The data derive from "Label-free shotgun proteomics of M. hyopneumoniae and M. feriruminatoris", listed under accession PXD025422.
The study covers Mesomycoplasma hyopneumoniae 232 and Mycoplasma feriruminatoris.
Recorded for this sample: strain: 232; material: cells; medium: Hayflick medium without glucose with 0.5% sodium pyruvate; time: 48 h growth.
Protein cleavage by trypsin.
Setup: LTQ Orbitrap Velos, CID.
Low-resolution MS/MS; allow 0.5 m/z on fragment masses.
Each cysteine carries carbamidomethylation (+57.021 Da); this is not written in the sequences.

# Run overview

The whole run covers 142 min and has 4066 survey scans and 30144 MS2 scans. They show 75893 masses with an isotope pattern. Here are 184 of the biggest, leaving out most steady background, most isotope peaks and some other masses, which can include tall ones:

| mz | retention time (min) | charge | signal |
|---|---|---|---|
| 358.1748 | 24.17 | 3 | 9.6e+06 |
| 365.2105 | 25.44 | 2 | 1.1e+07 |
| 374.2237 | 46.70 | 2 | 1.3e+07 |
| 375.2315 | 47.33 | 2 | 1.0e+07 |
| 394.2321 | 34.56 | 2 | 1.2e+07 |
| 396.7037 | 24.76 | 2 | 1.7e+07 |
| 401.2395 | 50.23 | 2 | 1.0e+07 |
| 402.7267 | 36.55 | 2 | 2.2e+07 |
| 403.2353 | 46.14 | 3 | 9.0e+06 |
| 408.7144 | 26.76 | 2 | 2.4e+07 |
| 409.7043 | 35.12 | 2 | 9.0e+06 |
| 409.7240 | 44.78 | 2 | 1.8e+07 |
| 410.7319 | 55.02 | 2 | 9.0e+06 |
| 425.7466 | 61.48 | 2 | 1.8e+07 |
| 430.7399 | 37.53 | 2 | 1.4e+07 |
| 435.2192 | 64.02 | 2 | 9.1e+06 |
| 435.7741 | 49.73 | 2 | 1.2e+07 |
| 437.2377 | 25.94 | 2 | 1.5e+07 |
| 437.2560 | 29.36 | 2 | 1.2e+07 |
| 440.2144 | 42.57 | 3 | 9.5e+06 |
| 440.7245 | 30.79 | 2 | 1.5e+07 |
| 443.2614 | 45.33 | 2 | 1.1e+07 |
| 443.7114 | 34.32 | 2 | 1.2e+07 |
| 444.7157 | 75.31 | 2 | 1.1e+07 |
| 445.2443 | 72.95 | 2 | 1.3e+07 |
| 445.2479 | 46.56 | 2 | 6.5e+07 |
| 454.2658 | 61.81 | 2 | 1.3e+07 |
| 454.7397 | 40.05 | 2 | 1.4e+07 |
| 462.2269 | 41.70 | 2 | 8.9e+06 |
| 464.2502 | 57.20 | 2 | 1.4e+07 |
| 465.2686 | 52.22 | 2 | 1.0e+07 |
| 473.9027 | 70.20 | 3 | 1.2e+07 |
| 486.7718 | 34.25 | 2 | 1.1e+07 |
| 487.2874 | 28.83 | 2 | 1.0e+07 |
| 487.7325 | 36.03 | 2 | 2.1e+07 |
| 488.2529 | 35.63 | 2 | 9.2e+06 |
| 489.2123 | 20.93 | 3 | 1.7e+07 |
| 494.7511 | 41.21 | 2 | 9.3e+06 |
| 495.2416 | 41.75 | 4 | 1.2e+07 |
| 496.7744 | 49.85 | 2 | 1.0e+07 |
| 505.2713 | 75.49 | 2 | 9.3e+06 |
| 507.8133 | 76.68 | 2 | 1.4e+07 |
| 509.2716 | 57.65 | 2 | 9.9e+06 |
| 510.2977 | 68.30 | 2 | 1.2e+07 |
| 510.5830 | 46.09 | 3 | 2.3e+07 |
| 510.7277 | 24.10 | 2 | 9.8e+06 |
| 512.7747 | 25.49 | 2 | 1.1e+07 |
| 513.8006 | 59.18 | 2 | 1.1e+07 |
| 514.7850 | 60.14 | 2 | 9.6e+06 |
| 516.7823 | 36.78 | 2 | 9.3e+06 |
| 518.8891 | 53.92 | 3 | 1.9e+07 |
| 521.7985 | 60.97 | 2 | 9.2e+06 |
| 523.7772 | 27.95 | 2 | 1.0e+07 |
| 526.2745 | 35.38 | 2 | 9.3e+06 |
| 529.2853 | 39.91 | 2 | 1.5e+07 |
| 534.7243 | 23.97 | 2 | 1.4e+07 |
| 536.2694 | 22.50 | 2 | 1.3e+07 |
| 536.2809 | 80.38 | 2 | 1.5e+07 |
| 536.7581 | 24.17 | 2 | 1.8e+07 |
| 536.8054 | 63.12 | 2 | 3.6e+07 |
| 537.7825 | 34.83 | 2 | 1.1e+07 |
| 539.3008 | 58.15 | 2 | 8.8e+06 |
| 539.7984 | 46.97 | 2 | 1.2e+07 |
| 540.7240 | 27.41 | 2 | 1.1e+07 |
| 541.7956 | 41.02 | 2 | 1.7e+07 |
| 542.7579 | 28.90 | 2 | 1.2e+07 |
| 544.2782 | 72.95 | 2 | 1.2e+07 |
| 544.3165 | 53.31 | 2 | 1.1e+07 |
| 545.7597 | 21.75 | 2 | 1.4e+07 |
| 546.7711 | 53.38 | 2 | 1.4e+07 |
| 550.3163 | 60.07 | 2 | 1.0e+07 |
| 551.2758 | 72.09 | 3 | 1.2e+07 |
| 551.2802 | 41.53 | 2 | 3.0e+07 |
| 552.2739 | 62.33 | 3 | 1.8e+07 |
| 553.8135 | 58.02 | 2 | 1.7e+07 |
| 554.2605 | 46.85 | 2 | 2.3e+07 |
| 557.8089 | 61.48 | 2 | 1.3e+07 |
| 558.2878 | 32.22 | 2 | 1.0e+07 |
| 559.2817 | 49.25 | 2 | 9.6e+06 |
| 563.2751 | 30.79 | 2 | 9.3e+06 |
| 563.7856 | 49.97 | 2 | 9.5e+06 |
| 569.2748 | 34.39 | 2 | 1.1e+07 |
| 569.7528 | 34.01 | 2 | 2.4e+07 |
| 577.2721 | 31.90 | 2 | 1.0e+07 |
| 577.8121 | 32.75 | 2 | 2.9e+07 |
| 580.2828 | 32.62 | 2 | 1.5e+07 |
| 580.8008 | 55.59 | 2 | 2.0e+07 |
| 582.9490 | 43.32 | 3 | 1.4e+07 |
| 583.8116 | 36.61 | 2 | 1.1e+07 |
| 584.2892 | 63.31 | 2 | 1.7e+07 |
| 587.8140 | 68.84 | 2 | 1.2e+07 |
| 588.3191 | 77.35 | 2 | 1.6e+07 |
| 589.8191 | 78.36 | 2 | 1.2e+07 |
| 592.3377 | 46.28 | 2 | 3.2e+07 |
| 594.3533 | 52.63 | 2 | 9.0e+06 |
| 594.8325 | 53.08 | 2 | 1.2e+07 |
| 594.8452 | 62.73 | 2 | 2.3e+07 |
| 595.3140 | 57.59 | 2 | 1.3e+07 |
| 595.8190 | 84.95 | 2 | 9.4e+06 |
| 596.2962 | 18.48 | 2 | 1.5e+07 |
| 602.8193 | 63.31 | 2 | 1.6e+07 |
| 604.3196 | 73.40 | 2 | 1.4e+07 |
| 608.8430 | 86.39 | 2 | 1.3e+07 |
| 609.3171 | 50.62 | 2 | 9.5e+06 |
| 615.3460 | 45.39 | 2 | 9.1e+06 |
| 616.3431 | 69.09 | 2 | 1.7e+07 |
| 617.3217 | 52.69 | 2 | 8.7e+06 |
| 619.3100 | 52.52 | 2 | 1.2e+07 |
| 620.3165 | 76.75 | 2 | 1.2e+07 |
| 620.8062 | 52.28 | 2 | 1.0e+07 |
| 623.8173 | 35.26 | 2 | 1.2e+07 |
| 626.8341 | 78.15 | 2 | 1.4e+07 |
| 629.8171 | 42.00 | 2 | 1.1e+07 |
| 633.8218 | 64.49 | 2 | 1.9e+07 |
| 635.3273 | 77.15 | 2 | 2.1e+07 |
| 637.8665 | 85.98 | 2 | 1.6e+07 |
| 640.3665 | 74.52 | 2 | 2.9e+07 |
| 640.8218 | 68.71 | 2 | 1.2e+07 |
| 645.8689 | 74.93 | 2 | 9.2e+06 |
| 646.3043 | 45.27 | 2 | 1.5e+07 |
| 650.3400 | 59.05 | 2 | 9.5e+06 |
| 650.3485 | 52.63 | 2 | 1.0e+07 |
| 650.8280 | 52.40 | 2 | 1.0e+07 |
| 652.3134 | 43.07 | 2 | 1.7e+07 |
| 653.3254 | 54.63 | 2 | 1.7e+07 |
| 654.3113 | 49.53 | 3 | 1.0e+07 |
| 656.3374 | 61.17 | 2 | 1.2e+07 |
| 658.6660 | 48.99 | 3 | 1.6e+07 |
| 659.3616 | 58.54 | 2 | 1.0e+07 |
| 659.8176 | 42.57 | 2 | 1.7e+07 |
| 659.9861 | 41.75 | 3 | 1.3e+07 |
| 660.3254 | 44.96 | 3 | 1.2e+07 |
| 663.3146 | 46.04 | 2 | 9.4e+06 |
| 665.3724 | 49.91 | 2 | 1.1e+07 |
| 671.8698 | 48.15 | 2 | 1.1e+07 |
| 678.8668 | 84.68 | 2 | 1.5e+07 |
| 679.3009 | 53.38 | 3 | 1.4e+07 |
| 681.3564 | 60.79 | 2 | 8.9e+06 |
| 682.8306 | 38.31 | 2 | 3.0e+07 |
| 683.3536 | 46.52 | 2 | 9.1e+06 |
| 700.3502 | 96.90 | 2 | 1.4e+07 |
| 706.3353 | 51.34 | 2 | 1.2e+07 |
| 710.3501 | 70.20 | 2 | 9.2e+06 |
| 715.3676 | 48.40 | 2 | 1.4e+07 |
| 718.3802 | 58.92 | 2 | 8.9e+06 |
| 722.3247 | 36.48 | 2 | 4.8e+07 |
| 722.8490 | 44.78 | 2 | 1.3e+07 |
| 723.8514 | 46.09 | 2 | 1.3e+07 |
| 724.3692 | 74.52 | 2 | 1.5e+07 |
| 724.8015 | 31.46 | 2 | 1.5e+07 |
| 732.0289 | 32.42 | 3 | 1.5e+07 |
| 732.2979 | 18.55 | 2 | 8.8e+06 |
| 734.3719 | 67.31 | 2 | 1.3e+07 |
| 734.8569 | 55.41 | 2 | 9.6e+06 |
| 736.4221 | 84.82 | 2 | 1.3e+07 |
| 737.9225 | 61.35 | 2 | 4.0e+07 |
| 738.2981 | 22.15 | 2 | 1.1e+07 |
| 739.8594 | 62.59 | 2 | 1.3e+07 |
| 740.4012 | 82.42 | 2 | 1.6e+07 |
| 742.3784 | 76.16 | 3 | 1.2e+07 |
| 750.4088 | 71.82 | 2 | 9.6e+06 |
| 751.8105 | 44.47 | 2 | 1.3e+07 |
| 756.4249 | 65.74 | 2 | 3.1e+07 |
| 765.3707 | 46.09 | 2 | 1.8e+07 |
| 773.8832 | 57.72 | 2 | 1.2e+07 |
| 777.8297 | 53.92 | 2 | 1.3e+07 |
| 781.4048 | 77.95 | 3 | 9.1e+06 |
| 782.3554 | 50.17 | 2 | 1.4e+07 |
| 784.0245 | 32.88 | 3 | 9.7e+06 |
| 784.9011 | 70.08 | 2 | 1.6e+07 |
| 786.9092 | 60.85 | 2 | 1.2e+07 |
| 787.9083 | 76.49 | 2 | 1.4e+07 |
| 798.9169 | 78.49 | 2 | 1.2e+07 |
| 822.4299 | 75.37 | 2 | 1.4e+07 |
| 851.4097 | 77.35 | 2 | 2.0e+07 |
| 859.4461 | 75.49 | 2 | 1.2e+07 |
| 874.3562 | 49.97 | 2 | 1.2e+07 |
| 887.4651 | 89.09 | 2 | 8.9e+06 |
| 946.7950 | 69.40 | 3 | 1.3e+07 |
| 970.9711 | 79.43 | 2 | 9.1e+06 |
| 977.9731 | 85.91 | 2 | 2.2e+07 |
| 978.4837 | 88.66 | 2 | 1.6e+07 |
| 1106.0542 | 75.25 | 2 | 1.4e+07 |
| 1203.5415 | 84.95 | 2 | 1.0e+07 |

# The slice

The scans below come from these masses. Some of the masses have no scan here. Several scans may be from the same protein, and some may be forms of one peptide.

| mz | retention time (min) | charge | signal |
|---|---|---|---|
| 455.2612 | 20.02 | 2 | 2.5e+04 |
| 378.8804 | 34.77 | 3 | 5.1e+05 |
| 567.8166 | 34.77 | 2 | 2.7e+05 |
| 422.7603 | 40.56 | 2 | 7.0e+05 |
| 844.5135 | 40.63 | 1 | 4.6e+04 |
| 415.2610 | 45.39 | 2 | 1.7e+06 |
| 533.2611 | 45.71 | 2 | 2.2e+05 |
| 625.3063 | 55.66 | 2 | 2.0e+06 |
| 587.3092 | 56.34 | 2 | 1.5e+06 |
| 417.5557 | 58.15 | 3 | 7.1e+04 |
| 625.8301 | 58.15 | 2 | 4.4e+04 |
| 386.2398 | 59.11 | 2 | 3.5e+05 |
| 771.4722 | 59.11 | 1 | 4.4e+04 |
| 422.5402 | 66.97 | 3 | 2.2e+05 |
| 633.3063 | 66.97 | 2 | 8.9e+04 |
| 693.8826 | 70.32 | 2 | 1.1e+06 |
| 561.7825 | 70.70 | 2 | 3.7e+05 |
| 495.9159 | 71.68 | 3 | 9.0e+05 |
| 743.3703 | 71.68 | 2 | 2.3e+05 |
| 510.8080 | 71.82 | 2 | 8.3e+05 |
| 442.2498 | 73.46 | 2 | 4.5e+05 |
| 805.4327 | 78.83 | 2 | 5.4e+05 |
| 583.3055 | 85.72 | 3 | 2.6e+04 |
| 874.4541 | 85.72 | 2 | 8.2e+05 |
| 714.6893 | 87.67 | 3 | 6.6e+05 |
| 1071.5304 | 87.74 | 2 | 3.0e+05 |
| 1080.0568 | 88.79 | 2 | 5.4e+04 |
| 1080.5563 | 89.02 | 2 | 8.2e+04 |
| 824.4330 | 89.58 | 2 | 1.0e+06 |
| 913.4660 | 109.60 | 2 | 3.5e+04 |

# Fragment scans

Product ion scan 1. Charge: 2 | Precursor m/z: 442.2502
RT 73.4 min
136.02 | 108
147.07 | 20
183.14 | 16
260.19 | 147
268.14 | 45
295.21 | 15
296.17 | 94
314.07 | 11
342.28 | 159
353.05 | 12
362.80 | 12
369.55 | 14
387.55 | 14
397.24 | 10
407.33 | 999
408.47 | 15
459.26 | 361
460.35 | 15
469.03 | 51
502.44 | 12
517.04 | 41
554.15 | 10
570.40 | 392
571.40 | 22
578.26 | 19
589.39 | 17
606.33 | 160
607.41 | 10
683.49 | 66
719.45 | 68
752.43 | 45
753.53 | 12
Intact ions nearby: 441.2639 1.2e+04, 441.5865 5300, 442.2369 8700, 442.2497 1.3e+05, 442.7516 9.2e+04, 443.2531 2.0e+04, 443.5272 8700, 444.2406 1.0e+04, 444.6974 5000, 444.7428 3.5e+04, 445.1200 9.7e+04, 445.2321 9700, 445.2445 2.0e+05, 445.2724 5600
Interpreted peaks:
ion	m/z
y1	147.07
y2	260.19
y3	407.33
y4	570.40
y5	683.49
y5 2+	342.28
b3-H2O	296.17
b4-H2O	459.26
b5-H2O	606.33
b6-H2O	719.45
Imm-Y	136.02
y3 iso1	408.47
b4-H2O iso1	460.35
y4 iso1	571.40
b5-H2O iso1	607.41
Possible sequences: {"EALYFLK": "very strong"}

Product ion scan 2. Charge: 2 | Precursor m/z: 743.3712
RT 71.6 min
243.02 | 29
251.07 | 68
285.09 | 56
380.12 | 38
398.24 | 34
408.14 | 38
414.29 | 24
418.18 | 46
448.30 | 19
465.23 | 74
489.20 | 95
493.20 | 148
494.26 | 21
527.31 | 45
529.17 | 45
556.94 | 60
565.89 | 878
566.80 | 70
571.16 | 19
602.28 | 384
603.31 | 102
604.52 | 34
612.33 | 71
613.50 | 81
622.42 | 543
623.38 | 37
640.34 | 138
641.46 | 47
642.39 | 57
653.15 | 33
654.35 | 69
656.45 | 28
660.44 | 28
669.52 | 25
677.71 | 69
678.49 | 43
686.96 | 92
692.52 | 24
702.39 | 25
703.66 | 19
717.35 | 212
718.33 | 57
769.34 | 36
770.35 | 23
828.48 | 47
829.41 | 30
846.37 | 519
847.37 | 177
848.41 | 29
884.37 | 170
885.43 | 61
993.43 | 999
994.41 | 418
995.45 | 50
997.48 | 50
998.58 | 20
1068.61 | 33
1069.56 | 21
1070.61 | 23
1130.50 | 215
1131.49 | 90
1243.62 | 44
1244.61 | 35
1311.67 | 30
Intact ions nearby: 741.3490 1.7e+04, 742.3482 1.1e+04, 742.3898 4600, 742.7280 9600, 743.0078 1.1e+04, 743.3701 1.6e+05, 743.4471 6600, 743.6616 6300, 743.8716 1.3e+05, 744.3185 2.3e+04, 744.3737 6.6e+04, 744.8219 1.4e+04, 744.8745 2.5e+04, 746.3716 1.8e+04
Interpreted peaks:
ion	m/z
y3	418.18
y4	489.20
y5	602.28
y6	717.35
y7	846.37
y8	993.43
y9	1130.50
y9 2+	565.89
y10	1243.62
y10 2+	622.42
y11 2+	686.96
b2	243.02
b4	493.20
b5	640.34
b6	769.34
b7	884.37
b8	997.48
b9	1068.61
b11	1311.67
y10-H2O 2+	613.50
a4	465.23
a5	612.33
b4 iso1	494.26
y5 iso1	603.31
b5 iso1	641.46
y6 iso1	718.33
b6 iso1	770.35
y7 iso1	847.37
b7 iso1	885.43
y8 iso1	994.41
b8 iso1	998.58
b9 iso1	1069.56
y9 iso1	1131.49
y10 iso1	1244.61
Possible sequences: {"IEIHFEDLANER": "very strong"}

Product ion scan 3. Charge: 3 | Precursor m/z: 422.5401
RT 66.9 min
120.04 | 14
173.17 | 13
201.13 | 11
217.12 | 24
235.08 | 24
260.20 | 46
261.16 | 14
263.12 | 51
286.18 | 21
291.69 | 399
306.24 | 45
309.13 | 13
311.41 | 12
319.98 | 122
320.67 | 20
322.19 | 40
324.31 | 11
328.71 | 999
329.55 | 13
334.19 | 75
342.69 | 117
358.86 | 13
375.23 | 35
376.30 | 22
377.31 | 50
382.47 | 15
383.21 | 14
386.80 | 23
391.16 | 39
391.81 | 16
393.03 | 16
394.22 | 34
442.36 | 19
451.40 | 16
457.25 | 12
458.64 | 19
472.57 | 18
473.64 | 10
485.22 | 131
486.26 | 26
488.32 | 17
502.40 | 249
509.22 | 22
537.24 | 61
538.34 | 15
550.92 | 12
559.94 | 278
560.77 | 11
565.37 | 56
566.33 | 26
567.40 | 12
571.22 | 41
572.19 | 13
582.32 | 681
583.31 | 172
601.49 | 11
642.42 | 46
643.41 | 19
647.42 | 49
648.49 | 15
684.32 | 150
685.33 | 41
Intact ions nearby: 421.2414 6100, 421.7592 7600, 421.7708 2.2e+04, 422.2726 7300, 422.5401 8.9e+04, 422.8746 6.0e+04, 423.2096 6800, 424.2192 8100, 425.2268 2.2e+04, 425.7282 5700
Interpreted peaks:
ion	m/z
y2	322.19
y3	485.22
y4	582.32
y4 2+	291.69
y8 2+	502.40
y9 2+	559.94
b2	263.12
b3	319.98
b5	571.22
b5 2+	286.18
b6	684.32
b6 2+	342.69
b7 2+	391.16
y4-NH3	565.37
a2	235.08
y3 iso1	486.26
y4-NH3 iso1	566.33
b5 iso1	572.19
y4 iso1	583.31
b6 iso1	685.33
Possible sequences: {"FDGHNIPYFR": "very strong"}

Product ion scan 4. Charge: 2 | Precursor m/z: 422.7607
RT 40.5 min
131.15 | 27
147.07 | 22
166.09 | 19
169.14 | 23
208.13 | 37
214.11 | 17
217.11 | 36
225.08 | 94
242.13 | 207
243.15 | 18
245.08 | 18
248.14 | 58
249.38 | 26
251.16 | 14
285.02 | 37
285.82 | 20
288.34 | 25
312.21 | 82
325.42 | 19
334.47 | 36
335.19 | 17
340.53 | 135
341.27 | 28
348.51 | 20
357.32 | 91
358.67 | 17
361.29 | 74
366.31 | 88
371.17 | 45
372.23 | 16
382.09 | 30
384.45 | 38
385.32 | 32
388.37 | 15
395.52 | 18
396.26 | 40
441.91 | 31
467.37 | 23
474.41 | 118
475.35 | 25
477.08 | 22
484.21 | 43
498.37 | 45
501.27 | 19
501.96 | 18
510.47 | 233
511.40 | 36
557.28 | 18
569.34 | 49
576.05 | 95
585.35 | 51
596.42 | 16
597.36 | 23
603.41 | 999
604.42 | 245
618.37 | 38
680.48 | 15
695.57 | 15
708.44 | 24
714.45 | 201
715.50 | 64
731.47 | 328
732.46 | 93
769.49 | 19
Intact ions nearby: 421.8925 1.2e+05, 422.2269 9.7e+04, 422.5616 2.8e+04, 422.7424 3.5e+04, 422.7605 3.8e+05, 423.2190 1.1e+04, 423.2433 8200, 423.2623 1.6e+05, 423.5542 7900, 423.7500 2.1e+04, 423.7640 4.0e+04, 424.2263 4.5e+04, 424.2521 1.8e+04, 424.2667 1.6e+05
Interpreted peaks:
ion	m/z
y1	147.07
y2	248.14
y3	361.29
y4	474.41
y5	603.41
y6	731.47
y6 2+	366.31
b2	242.13
b3	371.17
b4	484.21
b5	597.36
y5-H2O	585.35
y6-NH3	714.45
y6-H2O 2+	357.32
b2-NH3	225.08
a5	569.34
b3 iso1	372.23
y4 iso1	475.35
y5 iso1	604.42
y6-NH3 iso1	715.50
y6 iso1	732.46
Possible sequences: {"IQELITK": "strong"}

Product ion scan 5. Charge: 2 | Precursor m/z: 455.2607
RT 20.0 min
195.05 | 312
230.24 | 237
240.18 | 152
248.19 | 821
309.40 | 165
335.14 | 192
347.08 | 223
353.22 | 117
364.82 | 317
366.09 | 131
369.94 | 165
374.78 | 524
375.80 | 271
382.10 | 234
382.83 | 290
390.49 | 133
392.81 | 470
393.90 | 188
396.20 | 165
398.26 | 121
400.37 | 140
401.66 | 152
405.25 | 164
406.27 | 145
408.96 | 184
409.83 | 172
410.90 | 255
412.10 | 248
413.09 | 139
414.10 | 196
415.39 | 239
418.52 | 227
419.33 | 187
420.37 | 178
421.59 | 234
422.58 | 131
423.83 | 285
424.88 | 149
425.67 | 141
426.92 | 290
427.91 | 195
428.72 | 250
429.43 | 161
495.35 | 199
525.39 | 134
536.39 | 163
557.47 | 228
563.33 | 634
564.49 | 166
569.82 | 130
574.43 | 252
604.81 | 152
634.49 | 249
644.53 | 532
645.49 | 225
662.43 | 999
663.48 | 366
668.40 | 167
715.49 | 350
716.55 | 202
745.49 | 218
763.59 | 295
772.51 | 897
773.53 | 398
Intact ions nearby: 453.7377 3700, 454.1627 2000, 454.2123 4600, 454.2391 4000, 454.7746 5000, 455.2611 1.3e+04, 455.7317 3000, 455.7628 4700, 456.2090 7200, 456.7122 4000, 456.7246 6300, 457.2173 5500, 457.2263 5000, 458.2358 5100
Interpreted peaks:
ion	m/z
y2	248.19
y5	557.47
y6	644.53
y7	715.49
y8	772.51
b2	195.05
b4	353.22
b6	563.33
b7	662.43
y2-H2O	230.24
b8-H2O	745.49
b6 iso1	564.49
y6 iso1	645.49
b7 iso1	663.48
y7 iso1	716.55
y8 iso1	773.53
Possible sequences: {"HGASPLVTK": "very strong"}

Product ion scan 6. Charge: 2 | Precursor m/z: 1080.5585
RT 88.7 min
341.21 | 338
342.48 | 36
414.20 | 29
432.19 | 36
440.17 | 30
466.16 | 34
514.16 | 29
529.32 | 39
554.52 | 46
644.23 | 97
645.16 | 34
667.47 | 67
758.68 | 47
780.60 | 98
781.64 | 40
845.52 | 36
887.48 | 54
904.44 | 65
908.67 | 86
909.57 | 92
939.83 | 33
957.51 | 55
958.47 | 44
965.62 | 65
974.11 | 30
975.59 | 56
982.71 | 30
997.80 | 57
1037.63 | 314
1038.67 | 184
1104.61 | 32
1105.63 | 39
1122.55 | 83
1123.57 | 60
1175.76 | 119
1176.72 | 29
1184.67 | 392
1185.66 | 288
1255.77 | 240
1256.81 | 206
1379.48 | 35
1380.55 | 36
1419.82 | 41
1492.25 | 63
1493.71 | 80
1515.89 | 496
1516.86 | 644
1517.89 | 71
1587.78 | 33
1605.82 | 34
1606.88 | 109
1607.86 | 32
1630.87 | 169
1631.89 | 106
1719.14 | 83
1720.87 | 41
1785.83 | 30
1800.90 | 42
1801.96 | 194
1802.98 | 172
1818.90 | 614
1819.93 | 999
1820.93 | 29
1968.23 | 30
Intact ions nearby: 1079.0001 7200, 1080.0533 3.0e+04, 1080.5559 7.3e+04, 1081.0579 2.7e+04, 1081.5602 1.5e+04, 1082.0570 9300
Interpreted peaks:
ion	m/z
y3	341.21
y5	554.52
y6	667.47
y7	780.60
y8	908.67
y9	1037.63
y10	1184.67
y11	1255.77
y13	1515.89
y13 2+	758.68
y14	1630.87
y17 2+	974.11
b5	529.32
b6	644.23
b8	904.44
b9	975.59
b10	1122.55
b14	1605.82
b16	1818.90
b8-NH3	887.48
b9-H2O	957.51
b10-H2O	1104.61
b10-NH3	1105.63
b14-H2O	1587.78
b16-H2O	1800.90
b16-NH3	1801.96
a4	414.20
b6 iso1	645.16
y7 iso1	781.64
y9 iso1	1038.67
b10 iso1	1123.57
y10 iso1	1185.66
y11 iso1	1256.81
y14 iso1	1631.89
b16-NH3 iso1	1802.98
Possible sequences: {"VIDNSDPYAFEQIINVPPK at M+1": "very strong"}

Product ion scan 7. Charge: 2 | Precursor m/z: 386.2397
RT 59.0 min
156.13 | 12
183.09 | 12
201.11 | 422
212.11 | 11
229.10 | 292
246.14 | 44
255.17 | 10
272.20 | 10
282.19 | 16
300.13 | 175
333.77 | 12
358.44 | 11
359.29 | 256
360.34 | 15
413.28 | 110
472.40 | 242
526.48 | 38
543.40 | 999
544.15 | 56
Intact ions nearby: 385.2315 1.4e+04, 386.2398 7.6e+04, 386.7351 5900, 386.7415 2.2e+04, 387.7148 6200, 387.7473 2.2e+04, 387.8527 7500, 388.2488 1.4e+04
Interpreted peaks:
ion	m/z
y2	246.14
y3	359.29
y4	472.40
y5	543.40
b2	229.10
b3	300.13
b4	413.28
a2	201.11
y3 iso1	360.34
Possible sequences: {"DIAILAR": "strong"}

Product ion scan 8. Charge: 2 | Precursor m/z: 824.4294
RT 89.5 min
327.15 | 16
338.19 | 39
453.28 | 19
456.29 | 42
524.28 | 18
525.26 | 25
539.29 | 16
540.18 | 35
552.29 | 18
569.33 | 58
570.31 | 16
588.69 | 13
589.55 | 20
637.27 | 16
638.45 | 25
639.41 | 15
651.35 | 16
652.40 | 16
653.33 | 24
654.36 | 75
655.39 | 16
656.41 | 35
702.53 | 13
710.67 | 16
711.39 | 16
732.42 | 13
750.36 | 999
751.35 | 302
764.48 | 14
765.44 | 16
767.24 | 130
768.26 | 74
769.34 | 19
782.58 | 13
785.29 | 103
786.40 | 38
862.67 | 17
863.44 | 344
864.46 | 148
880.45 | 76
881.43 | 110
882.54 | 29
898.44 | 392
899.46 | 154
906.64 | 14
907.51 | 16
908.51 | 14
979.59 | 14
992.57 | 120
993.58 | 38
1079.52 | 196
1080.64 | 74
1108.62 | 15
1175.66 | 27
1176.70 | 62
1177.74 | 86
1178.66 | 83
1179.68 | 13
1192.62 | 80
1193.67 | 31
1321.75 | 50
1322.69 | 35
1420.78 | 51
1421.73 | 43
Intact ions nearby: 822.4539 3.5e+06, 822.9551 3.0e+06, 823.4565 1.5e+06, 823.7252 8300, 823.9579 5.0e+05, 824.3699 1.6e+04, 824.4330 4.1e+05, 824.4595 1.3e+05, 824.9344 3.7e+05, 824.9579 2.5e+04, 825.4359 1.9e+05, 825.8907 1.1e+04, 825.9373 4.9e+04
Interpreted peaks:
ion	m/z
y2	338.19
y4	540.18
y5	653.33
y6	750.36
y7	863.44
y8	992.57
y9	1079.52
y10	1192.62
y11	1321.75
y12	1420.78
b4	456.29
b5	569.33
b6	656.41
b7	785.29
b8	898.44
b10	1108.62
y10-NH3	1175.66
b6-H2O	638.45
b8-H2O	880.45
b8-NH3	881.43
b11-H2O	1177.74
y13 2+ or b7-H2O	767.24
b5 iso1	570.31
y6 iso1	751.35
b7 iso1	786.40
y7 iso1	864.46
b8-NH3 iso1	882.54
b8 iso1	899.46
y8 iso1	993.58
y10 iso1	1193.67
y11 iso1	1322.69
y12 iso1	1421.73
Possible sequences: {"NIVELSEIPLSDYR": "very strong"}

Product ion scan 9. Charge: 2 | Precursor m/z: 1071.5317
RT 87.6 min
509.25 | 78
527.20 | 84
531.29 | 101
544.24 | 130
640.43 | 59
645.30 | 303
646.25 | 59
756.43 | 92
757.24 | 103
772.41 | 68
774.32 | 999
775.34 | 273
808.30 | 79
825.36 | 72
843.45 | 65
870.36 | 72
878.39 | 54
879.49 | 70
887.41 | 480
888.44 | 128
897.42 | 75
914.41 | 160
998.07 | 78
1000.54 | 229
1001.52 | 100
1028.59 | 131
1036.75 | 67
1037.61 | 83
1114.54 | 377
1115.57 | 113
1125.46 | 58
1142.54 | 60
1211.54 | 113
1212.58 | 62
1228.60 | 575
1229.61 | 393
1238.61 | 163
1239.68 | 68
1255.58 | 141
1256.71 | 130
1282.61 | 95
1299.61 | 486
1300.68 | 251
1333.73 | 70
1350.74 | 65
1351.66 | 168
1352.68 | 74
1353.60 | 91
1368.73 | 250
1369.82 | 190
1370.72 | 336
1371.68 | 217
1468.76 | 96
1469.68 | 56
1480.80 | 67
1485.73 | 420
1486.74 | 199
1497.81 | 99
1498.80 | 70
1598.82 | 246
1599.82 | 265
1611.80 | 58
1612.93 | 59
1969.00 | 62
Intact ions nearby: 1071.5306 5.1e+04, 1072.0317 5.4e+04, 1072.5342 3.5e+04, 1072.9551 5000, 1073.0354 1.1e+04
Interpreted peaks:
ion	m/z
y4	531.29
y5	645.30
y6	774.32
y7	887.41
y8	1000.54
y9	1114.54
y10	1228.60
y11	1299.61
y12	1370.72
y13	1485.73
y14	1598.82
b5	544.24
b7	772.41
b8	843.45
b9	914.41
b10	1028.59
b11	1142.54
b12	1255.58
b13	1368.73
b14	1497.81
b15	1611.80
y6-NH3	757.24
y7-NH3	870.36
y10-NH3	1211.54
y11-NH3	1282.61
y12-NH3	1353.60
y13-NH3	1468.76
b5-NH3	527.20
b6-NH3	640.43
b8-H2O	825.36
b9-NH3	897.42
b11-NH3	1125.46
b12-NH3	1238.61
b13-H2O	1350.74
b13-NH3	1351.66
b14-NH3	1480.80
y5 iso1	646.25
y6 iso1	775.34
y7 iso1	888.44
y8 iso1	1001.52
y9 iso1	1115.57
y10-NH3 iso1	1212.58
y10 iso1	1229.61
b12-NH3 iso1	1239.68
b12 iso1	1256.71
y11 iso1	1300.68
b13 iso1	1369.82
y12 iso1	1371.68
y13-NH3 iso1	1469.68
y13 iso1	1486.74
b14 iso1	1498.80
y14 iso1	1599.82
b15 iso1	1612.93
Possible sequences: {"STQNILDAANNLIENNQNR": "very strong"}

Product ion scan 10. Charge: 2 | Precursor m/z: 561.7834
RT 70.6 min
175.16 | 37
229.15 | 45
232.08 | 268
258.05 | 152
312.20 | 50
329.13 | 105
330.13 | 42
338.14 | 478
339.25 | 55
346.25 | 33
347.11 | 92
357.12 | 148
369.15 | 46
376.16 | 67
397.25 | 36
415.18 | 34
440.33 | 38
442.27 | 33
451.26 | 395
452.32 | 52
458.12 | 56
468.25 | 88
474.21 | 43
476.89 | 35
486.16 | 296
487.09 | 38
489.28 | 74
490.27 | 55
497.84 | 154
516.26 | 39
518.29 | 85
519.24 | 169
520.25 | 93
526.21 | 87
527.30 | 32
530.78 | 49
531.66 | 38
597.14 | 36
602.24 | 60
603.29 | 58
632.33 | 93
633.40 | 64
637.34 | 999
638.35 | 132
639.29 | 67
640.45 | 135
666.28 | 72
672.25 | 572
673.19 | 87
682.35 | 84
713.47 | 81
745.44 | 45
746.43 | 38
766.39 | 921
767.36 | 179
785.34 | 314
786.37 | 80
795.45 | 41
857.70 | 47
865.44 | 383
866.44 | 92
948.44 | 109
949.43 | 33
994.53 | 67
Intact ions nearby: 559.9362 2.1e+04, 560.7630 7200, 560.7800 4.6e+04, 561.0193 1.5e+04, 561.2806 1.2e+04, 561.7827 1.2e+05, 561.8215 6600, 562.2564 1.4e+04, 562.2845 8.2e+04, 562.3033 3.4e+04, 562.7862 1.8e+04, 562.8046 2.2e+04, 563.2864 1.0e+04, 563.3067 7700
Interpreted peaks:
ion	m/z
y1	175.16
y2	338.14
y3	451.26
y4	637.34
y5	766.39
y6	865.44
y7	994.53
y7 2+	497.84
b3	258.05
b4	357.12
b5	486.16
b6	672.25
b7	785.34
b8	948.44
b5-H2O	468.25
a4	329.13
y3 iso1	452.32
b5 iso1	487.09
y4 iso1	638.35
b6 iso1	673.19
b7 iso1	786.37
y6 iso1	866.44
b8 iso1	949.43
Possible sequences: {"GAEVEWIYR": "very strong"}

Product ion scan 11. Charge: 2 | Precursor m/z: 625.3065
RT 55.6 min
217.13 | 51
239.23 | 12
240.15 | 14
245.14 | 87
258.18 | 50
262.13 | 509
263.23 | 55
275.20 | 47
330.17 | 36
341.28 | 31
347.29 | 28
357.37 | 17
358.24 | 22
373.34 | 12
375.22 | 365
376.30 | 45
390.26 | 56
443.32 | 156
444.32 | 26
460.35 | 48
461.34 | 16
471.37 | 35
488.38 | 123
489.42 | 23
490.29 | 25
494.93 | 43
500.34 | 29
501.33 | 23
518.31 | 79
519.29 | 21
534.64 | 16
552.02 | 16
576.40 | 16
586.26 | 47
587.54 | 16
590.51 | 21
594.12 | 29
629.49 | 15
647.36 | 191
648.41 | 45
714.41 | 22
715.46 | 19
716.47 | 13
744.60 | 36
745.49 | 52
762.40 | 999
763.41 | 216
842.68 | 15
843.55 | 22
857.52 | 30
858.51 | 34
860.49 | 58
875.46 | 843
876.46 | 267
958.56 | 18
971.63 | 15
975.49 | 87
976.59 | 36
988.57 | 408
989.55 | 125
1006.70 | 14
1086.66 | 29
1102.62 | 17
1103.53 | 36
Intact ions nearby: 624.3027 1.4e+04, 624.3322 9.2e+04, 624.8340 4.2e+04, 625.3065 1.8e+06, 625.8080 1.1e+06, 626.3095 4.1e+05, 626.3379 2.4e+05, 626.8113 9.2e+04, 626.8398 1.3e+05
Interpreted peaks:
ion	m/z
y2	275.20
y3	390.26
y4	518.31
y5	647.36
y6	762.40
y7	875.46
y8	988.57
y8 2+	494.93
b2	262.13
b3	375.22
b4	488.38
b7	860.49
b8	975.49
b9	1103.53
y2-NH3	258.18
y4-H2O	500.34
y7-H2O	857.52
y7-NH3	858.51
b2-NH3	245.14
b3-NH3	358.24
b4-NH3	471.37
b5-NH3	586.26
b6-H2O	714.41
b7-NH3	843.55
b9-NH3	1086.66
a3	347.29
a4	460.35
b3 iso1	376.30
b4 iso1	489.42
y4 iso1	519.29
y5 iso1	648.41
y6 iso1	763.41
y7 iso1	876.46
b8 iso1	976.59
y8 iso1	989.55
Possible sequences: {"FNIIDEQDQK": "very strong"}

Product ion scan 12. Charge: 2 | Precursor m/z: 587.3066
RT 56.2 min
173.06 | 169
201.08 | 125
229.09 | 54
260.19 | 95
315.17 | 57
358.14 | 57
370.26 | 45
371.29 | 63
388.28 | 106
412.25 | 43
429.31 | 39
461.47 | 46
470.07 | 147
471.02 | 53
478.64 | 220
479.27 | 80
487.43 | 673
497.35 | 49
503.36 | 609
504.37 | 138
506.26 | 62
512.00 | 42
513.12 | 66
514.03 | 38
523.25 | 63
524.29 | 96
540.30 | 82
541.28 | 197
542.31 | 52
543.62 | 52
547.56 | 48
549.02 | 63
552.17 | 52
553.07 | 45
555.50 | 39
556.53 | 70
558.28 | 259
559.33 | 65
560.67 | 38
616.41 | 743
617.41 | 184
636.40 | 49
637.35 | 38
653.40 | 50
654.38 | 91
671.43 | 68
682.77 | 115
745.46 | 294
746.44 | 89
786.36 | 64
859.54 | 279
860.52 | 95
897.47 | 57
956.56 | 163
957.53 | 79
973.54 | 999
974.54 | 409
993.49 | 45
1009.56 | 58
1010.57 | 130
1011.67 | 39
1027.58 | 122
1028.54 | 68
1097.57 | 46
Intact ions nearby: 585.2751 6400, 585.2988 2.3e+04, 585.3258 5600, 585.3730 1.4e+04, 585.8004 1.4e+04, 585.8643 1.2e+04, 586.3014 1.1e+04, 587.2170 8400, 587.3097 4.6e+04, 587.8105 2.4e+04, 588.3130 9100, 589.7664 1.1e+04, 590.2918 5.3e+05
Interpreted peaks:
ion	m/z
y2	260.19
y3	388.28
y4	503.36
y5	616.41
y6	745.46
y7	859.54
y8	973.54
y8 2+	487.43
b2	201.08
b3	315.17
b4	429.31
b5	558.28
b6	671.43
b7	786.36
b9	1027.58
y3-H2O	370.26
y3-NH3	371.29
y8-NH3	956.56
b4-NH3	412.25
b5-H2O	540.30
b5-NH3	541.28
b6-H2O	653.40
b6-NH3	654.38
b8-NH3	897.47
b9-H2O	1009.56
b9-NH3	1010.57
a2	173.06
y4 iso1	504.37
b5-NH3 iso1	542.31
b5 iso1	559.33
y5 iso1	617.41
y6 iso1	746.44
y7 iso1	860.52
y8-NH3 iso1	957.53
y8 iso1	974.54
b9-NH3 iso1	1011.67
b9 iso1	1028.54
Possible sequences: {"SINNELDQIK": "very strong"}

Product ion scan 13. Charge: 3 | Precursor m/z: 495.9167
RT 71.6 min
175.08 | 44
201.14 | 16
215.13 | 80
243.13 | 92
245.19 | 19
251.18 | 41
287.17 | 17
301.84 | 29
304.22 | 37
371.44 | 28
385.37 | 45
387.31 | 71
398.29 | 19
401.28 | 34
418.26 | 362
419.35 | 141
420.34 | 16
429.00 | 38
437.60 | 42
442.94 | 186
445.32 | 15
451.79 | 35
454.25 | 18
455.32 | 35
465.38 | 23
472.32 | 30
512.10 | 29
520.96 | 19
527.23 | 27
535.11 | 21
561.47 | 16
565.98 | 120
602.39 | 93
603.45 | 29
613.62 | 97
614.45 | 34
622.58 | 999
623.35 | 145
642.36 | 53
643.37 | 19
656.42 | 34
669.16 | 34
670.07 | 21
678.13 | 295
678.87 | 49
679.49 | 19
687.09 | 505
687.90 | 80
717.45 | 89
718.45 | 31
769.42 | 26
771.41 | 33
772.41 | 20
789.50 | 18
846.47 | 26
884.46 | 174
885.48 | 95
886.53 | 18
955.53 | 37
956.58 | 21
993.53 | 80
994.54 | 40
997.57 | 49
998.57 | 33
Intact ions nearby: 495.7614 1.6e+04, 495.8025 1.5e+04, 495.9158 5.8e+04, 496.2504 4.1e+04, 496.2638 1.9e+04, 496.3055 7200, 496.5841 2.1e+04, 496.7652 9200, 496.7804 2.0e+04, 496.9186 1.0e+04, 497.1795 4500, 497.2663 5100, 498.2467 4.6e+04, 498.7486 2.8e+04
The same neutral mass as scan 2, in a different charge state and at about the same time. Shared peaks include scan 2's y3, y5, y6, y7, y8, y9 2+, y10 2+ and y11 2+.
Interpreted peaks:
ion	m/z
y1	175.08
y2	304.22
y3	418.26
y5	602.39
y5 2+	301.84
y6	717.45
y7	846.47
y8	993.53
y9 2+	565.98
y10 2+	622.58
y11 2+	687.09
b2	243.13
b6	769.42
b6 2+	385.37
b7	884.46
b7 2+	442.94
b8	997.57
b11 2+	656.42
y3-NH3	401.28
y4-NH3	472.32
y10-H2O 2+	613.62
y11-H2O 2+	678.13
a2	215.13
a4	465.38
y3 iso1	419.35
y5 iso1	603.45
y6 iso1	718.45
b7 iso1	885.48
y8 iso1	994.54
b8 iso1	998.57
Possible sequences: {"IEIHFEDLANER": "very strong"}

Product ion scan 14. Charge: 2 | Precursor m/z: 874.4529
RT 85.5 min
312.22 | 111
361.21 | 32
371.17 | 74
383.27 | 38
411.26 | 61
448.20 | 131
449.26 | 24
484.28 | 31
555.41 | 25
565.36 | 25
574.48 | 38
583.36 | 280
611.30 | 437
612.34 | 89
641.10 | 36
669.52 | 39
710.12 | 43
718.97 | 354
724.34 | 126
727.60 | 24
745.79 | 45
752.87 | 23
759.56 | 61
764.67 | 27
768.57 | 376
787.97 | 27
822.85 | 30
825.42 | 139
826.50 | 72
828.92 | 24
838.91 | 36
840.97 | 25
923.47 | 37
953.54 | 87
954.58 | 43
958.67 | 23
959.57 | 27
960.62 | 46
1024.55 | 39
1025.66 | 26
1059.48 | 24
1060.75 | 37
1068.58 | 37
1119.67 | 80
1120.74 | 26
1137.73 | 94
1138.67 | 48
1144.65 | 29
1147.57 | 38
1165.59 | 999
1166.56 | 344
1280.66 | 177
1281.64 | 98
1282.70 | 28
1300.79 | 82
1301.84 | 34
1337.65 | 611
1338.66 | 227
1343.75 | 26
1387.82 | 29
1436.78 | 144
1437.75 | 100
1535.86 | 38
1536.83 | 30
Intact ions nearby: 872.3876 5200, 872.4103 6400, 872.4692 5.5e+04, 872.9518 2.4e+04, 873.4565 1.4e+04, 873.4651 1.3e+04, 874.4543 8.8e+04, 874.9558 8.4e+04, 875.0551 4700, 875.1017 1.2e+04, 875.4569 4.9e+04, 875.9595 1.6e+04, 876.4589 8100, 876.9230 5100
Interpreted peaks:
ion	m/z
y2	361.21
y3	448.20
y4	611.30
y5	724.34
y6	825.42
y7	953.54
y8	1068.58
y9	1165.59
y10	1280.66
y11	1337.65
y11 2+	669.52
y12	1436.78
y12 2+	718.97
y13	1535.86
y13 2+	768.57
b3	312.22
b4	411.26
b6	583.36
b9	923.47
b10	1024.55
b11	1137.73
b12	1300.79
b13	1387.82
y9-H2O	1147.57
b6-H2O	565.36
b11-H2O	1119.67
a4	383.27
a6	555.41
y3 iso1	449.26
y4 iso1	612.34
y6 iso1	826.50
y7 iso1	954.58
b10 iso1	1025.66
b11 iso1	1138.67
y9 iso1	1166.56
y10 iso1	1281.64
b12 iso1	1301.84
y11 iso1	1338.66
y12 iso1	1437.75
y13 iso1	1536.83
Possible sequences: {"LVVVGDPDQTIYSWR": "very strong"}

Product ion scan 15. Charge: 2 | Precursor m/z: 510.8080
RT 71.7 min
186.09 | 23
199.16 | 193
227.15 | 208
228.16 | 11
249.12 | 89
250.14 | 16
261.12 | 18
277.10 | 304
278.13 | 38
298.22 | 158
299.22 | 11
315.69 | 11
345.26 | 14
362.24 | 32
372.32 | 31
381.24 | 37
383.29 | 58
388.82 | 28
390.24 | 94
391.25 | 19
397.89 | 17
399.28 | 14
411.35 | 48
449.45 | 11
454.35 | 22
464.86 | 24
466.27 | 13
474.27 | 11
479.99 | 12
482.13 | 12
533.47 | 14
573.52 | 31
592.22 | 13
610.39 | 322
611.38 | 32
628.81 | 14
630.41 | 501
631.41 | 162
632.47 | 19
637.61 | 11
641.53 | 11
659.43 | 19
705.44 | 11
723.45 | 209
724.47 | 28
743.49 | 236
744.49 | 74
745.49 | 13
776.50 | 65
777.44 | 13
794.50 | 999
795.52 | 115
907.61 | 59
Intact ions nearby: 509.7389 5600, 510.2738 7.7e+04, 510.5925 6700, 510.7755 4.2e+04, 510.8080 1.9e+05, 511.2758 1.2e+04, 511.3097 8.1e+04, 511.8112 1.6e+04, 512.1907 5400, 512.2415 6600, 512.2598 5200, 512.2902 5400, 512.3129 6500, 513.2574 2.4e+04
Interpreted peaks:
ion	m/z
y3	362.24
y5	610.39
y6	723.45
y7	794.50
y8	907.61
y8 2+	454.35
b2	227.15
b3	298.22
b4	411.35
y7-H2O	776.50
y7-H2O 2+	388.82
b7-NH3	743.49
a2	199.16
a4	383.29
y5 iso1	611.38
y6 iso1	724.47
b7-NH3 iso1	744.49
y7 iso1	795.52
Possible sequences: {"ILALTFTNK": "very strong"}

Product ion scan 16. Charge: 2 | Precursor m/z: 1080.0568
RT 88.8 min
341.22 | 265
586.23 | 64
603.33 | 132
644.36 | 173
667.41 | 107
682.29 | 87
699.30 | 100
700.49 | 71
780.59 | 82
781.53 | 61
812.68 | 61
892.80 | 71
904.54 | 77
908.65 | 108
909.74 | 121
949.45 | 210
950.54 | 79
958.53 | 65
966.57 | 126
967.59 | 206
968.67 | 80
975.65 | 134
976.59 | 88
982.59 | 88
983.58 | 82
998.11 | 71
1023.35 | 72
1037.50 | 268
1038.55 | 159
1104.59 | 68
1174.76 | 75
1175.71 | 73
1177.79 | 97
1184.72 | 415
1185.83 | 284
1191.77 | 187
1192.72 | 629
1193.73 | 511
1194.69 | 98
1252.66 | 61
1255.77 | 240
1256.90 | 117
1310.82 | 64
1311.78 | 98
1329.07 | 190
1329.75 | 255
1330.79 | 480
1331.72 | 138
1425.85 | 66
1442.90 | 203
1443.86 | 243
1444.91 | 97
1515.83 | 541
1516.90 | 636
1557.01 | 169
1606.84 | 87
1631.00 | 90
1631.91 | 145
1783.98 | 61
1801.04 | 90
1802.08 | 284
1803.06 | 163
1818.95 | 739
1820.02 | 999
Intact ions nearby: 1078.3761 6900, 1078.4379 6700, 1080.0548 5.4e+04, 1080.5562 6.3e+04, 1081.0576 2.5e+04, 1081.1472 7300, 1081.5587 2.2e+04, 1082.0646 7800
Interpreted peaks:
ion	m/z
y3	341.22
y6	667.41
y7	780.59
y8	908.65
y9	1037.50
y10	1184.72
y11	1255.77
y13	1515.83
y14	1631.00
b6	644.36
b8	904.54
b16	1818.95
b9-NH3	958.53
b10-H2O	1104.59
y9 iso1	1038.55
y10 iso1	1185.83
y11 iso1	1256.90
y13 iso1	1516.90
b16 iso1	1820.02
Possible sequences: {"VIDNSDPYAFEQIINVPPK": "very strong"}

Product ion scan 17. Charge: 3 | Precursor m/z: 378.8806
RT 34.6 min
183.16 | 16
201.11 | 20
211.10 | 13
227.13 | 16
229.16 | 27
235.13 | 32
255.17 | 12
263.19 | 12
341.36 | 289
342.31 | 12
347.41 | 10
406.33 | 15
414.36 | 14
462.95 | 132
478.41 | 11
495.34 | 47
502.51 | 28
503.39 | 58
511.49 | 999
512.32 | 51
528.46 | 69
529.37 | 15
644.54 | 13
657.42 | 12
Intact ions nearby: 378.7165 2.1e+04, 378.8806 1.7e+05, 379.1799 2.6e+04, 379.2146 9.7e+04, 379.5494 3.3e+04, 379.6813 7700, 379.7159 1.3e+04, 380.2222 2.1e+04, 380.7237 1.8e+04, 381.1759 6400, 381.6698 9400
Interpreted peaks:
ion	m/z
y8 2+	462.95
y9 2+	511.49
y9 3+	341.36
Possible sequences: {"IPLGHDNQLK": "strong"}

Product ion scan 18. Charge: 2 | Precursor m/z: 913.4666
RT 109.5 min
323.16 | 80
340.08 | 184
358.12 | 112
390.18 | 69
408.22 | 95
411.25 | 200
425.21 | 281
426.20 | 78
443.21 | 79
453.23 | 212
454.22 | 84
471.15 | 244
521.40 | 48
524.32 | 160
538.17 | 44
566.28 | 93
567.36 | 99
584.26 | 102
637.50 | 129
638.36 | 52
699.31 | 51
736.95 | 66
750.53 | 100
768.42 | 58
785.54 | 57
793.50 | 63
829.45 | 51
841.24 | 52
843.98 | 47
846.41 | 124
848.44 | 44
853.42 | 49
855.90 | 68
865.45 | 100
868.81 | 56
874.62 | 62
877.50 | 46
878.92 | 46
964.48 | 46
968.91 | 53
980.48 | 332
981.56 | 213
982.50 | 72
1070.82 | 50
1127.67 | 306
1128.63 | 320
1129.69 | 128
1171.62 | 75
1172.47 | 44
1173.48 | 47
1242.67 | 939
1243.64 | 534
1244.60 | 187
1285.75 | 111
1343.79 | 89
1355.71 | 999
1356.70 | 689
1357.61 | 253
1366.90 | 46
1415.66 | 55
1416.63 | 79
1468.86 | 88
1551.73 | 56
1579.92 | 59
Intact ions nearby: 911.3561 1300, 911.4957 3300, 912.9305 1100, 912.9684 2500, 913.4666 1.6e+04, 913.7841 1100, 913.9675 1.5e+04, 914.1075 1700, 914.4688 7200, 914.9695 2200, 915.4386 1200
Interpreted peaks:
ion	m/z
y3	411.25
y4	524.32
y5	637.50
y6	750.53
y7	865.45
y8	980.48
y9	1127.67
y10	1242.67
y11	1355.71
y12	1468.86
b3	358.12
b4	471.15
b5	584.26
b6	699.31
b7	846.41
b12	1415.66
y7-NH3	848.44
b3-H2O	340.08
b4-H2O	453.23
b5-H2O	566.28
b5-NH3	567.36
b7-NH3	829.45
b10-H2O	1171.62
a4	443.21
y5 iso1	638.36
y8 iso1	981.56
y10 iso1	1243.64
y11 iso1	1356.70
Possible sequences: {"ENNIIDFDDLLLYTK": "very strong"}

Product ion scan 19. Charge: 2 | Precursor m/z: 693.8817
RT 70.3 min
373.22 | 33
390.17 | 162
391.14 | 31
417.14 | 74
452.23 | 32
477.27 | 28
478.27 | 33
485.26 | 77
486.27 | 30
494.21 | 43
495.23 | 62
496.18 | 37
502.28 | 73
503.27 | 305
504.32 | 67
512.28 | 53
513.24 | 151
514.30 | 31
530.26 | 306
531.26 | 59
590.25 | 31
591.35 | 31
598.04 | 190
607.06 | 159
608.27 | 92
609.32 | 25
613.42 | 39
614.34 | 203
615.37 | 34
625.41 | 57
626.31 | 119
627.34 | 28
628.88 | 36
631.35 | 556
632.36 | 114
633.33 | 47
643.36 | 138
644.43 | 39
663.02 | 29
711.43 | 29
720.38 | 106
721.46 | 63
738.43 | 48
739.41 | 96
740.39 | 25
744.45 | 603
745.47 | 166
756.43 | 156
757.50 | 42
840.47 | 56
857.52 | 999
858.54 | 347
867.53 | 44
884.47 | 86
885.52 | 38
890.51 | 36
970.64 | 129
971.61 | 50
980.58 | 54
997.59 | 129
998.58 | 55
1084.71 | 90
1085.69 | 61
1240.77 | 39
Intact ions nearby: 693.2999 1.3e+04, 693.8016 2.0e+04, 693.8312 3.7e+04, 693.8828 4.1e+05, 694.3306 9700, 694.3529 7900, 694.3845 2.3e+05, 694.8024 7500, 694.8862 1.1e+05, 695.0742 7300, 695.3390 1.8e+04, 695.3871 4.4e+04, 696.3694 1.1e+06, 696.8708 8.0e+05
Interpreted peaks:
ion	m/z
y3	390.17
y4	503.27
y5	631.35
y6	744.45
y7	857.52
y8	970.64
y9	1084.71
y10 2+	607.06
b4	417.14
b5	530.26
b6	643.36
b7	756.43
b8	884.47
b9	997.59
b11	1240.77
y3-NH3	373.22
y4-H2O	485.26
y5-H2O	613.42
y5-NH3	614.34
y7-NH3	840.47
y10-H2O 2+	598.04
b5-H2O	512.28
b5-NH3	513.24
b6-H2O	625.41
b6-NH3	626.31
b7-H2O	738.43
b7-NH3	739.41
b8-NH3	867.53
b9-NH3	980.58
a5	502.28
y3 iso1	391.14
y4 iso1	504.32
b5-NH3 iso1	514.30
b5 iso1	531.26
b6-NH3 iso1	627.34
y5 iso1	632.36
b6 iso1	644.43
b7-NH3 iso1	740.39
y6 iso1	745.47
b7 iso1	757.50
y7 iso1	858.54
b8 iso1	885.52
y8 iso1	971.61
b9 iso1	998.58
y9 iso1	1085.69
Possible sequences: {"SSQNILLQLNEK": "very strong"}

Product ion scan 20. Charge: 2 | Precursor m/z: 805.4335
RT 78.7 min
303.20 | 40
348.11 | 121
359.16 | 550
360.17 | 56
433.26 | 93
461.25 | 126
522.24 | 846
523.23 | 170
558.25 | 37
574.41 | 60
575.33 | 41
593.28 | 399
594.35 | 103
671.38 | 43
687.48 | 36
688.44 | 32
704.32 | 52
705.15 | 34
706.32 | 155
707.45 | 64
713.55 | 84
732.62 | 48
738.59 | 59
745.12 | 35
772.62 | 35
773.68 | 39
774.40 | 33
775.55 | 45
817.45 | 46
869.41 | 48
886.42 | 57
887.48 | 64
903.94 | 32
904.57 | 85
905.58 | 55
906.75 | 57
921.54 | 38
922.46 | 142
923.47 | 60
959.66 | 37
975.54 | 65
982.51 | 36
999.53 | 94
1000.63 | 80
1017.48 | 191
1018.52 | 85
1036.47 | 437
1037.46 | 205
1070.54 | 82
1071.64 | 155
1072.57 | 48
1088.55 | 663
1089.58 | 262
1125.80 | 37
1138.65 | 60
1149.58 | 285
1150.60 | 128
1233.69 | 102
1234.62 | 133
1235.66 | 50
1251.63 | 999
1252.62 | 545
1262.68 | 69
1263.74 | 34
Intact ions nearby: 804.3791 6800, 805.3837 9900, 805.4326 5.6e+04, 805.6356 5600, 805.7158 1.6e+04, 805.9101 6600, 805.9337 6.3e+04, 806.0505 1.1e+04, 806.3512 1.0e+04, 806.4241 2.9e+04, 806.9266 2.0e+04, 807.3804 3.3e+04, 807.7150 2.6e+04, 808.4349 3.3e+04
Interpreted peaks:
ion	m/z
y3	359.16
y4	522.24
y5	593.28
y6	706.32
y8	922.46
y9	1036.47
y10	1149.58
y11	1262.68
y12 2+	713.55
b3	348.11
b4	461.25
b5	574.41
b7	817.45
b8	904.57
b9	1017.48
b10	1088.55
b11	1251.63
b6-NH3	671.38
b8-H2O	886.42
b8-NH3	887.48
b9-H2O	999.53
b10-H2O	1070.54
b10-NH3	1071.64
b11-H2O	1233.69
b11-NH3	1234.62
a4	433.26
y3 iso1	360.17
y4 iso1	523.23
y5 iso1	594.35
y6 iso1	707.45
b8 iso1	905.58
y8 iso1	923.47
b9 iso1	1018.52
y9 iso1	1037.46
b10-NH3 iso1	1072.57
b10 iso1	1089.58
y10 iso1	1150.60
b11-NH3 iso1	1235.66
b11 iso1	1252.62
y11 iso1	1263.74
Possible sequences: {"IAYIINESLAYPSR": "very strong"}

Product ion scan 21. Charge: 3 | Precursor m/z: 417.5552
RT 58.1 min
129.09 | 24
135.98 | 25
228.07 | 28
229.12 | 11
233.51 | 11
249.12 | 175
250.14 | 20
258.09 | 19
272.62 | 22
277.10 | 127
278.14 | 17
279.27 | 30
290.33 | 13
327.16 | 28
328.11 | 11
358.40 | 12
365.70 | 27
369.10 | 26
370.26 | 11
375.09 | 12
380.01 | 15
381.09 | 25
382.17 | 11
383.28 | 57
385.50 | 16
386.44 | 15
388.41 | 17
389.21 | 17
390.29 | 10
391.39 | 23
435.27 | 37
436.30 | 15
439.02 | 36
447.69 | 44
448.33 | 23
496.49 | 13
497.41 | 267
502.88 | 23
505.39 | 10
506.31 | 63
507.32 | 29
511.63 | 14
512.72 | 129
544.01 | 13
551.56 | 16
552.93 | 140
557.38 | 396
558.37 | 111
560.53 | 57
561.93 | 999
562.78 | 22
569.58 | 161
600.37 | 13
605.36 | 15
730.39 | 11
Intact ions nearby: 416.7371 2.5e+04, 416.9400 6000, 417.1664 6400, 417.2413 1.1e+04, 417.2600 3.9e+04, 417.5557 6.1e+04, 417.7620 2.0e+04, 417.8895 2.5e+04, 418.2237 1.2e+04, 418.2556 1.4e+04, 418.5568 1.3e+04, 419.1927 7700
Interpreted peaks:
ion	m/z
y5 2+	383.28
y6 2+	447.69
y7 2+	497.41
y8 2+	561.93
b9 2+ or y8-H2O 2+	552.93
Imm-Y	135.98
Possible sequences: {"GAEVEWIYRK": "very strong"}

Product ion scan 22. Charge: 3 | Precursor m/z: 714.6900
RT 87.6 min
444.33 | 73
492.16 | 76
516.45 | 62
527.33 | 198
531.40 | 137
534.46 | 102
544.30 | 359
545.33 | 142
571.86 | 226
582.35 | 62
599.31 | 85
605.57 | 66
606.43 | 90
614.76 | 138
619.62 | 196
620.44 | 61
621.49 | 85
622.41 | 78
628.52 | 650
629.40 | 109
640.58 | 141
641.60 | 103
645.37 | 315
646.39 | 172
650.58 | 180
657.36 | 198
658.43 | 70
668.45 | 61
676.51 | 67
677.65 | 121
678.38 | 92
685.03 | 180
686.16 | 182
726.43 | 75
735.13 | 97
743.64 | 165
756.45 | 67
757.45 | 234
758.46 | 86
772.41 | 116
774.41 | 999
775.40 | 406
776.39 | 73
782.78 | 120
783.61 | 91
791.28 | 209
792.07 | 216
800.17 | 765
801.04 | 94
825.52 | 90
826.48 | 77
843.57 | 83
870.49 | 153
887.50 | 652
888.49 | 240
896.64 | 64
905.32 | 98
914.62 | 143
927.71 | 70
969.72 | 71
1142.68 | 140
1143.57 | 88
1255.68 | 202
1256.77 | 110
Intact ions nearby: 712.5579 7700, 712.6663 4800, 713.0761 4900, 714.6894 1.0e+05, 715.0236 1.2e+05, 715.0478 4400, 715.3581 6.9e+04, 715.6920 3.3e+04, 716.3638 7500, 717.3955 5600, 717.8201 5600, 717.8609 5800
The same neutral mass as scan 9, in a different charge state and at about the same time. Recurring here: scan 9's b8, b9, b11, b12, y4, y5, y6 and y7.
Interpreted peaks:
ion	m/z
y4	531.40
y5	645.37
y6	774.41
y7	887.50
y7 2+	444.33
y10 2+	614.76
y11 2+	650.58
y12 2+	686.16
y13 2+	743.64
y14 2+	800.17
b5	544.30
b6	657.36
b7	772.41
b8	843.57
b9	914.62
b11	1142.68
b11 2+	571.86
b12	1255.68
b12 2+	628.52
b13 2+	685.03
b17 2+	927.71
y6-H2O	756.45
y7-NH3	870.49
b5-NH3	527.33
b8-H2O	825.52
b5 iso1	545.33
y5 iso1	646.39
b6 iso1	658.43
y6 iso1	775.40
y7 iso1	888.49
b11 iso1	1143.57
b12 iso1	1256.77
Possible sequences: {"STQNILDAANNLIENNQNR": "very strong"}

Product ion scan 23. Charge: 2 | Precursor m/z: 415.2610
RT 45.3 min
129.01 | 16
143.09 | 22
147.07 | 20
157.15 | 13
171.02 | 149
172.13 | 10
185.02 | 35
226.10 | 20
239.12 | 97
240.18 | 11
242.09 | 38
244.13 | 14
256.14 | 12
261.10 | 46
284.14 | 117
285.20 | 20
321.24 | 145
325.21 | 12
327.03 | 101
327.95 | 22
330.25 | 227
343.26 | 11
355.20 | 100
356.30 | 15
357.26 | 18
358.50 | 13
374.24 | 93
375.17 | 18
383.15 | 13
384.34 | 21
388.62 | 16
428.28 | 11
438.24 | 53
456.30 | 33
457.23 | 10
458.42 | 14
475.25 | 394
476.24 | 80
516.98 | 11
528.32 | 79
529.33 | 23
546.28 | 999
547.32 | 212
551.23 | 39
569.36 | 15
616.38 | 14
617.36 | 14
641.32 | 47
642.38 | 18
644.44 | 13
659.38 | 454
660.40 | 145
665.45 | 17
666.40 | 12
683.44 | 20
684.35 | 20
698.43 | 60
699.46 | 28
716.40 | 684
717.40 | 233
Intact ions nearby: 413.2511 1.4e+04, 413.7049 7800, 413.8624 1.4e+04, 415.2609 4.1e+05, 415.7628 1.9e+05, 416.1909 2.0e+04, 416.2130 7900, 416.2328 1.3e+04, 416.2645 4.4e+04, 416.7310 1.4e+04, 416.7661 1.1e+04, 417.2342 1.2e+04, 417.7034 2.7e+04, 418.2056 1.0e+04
Interpreted peaks:
ion	m/z
y1	147.07
y2	261.10
y3	374.24
y4	475.25
y5	546.28
y6	659.38
y6 2+	330.25
y7	716.40
b2	171.02
b3	284.14
b4	355.20
b5	456.30
b7	683.44
y5-H2O	528.32
y6-H2O	641.32
y6-H2O 2+	321.24
y7-H2O	698.43
b5-H2O	438.24
b6-H2O	551.23
a2	143.09
y3 iso1	375.17
y4 iso1	476.24
y5 iso1	547.32
y6 iso1	660.40
y7 iso1	717.40
Possible sequences: {"IGIATINK": "very strong"}

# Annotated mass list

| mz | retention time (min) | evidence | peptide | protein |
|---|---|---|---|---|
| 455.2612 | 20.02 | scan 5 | HGASPLVTK | pcrA |
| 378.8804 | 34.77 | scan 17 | IPLGHDNQLK | pcrA |
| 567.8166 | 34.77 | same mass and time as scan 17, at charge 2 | IPLGHDNQLK | pcrA |
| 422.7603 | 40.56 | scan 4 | IQELITK | pcrA |
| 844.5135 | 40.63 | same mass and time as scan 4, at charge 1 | IQELITK | pcrA |
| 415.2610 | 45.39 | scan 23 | IGIATINK | pcrA |
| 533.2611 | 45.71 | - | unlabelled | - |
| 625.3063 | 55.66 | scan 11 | FNIIDEQDQK | pcrA |
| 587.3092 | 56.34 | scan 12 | SINNELDQIK | pcrA |
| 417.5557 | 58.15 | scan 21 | GAEVEWIYRK | pcrA |
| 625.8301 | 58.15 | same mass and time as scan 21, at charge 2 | GAEVEWIYRK | pcrA |
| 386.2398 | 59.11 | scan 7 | DIAILAR | pcrA |
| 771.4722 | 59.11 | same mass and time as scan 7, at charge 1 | DIAILAR | pcrA |
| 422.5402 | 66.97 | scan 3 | FDGHNIPYFR | pcrA |
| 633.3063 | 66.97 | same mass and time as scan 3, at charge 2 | FDGHNIPYFR | pcrA |
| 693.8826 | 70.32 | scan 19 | SSQNILLQLNEK | pcrA |
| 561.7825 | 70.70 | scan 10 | GAEVEWIYR | pcrA |
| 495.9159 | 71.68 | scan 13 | IEIHFEDLANER | pcrA |
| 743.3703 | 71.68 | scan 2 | IEIHFEDLANER | pcrA |
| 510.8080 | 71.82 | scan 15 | ILALTFTNK | pcrA |
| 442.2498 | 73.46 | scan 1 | EALYFLK | pcrA |
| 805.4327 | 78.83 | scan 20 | IAYIINESLAYPSR | pcrA |
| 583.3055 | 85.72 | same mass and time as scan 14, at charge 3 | LVVVGDPDQTIYSWR | pcrA |
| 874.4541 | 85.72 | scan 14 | LVVVGDPDQTIYSWR | pcrA |
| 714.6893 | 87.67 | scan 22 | STQNILDAANNLIENNQNR | pcrA |
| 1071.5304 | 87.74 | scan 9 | STQNILDAANNLIENNQNR | pcrA |
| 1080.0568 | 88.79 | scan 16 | VIDNSDPYAFEQIINVPPK | pcrA |
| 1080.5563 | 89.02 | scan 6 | VIDNSDPYAFEQIINVPPK at M+1 | pcrA |
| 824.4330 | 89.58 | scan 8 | NIVELSEIPLSDYR | pcrA |
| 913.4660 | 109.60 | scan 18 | ENNIIDFDDLLLYTK | pcrA |

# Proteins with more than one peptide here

- Scans 1, 2, 3, 4, 5, 6, 7, 8, 9, 10, 11, 12, 13, 14, 15, 16, 17, 18, 19, 20, 21, 22 and 23: 20 peptides of DNA 3'-5' helicase (pcrA, Q600N7, Mesomycoplasma hyopneumoniae). These scans cover residues 18-29, 59-81, 120-143, 190-199, 212-226, 272-286, 314-332, 345-373, 380-386, 398-416, 421-446, 448-455 and 488-497 of its 769 residues.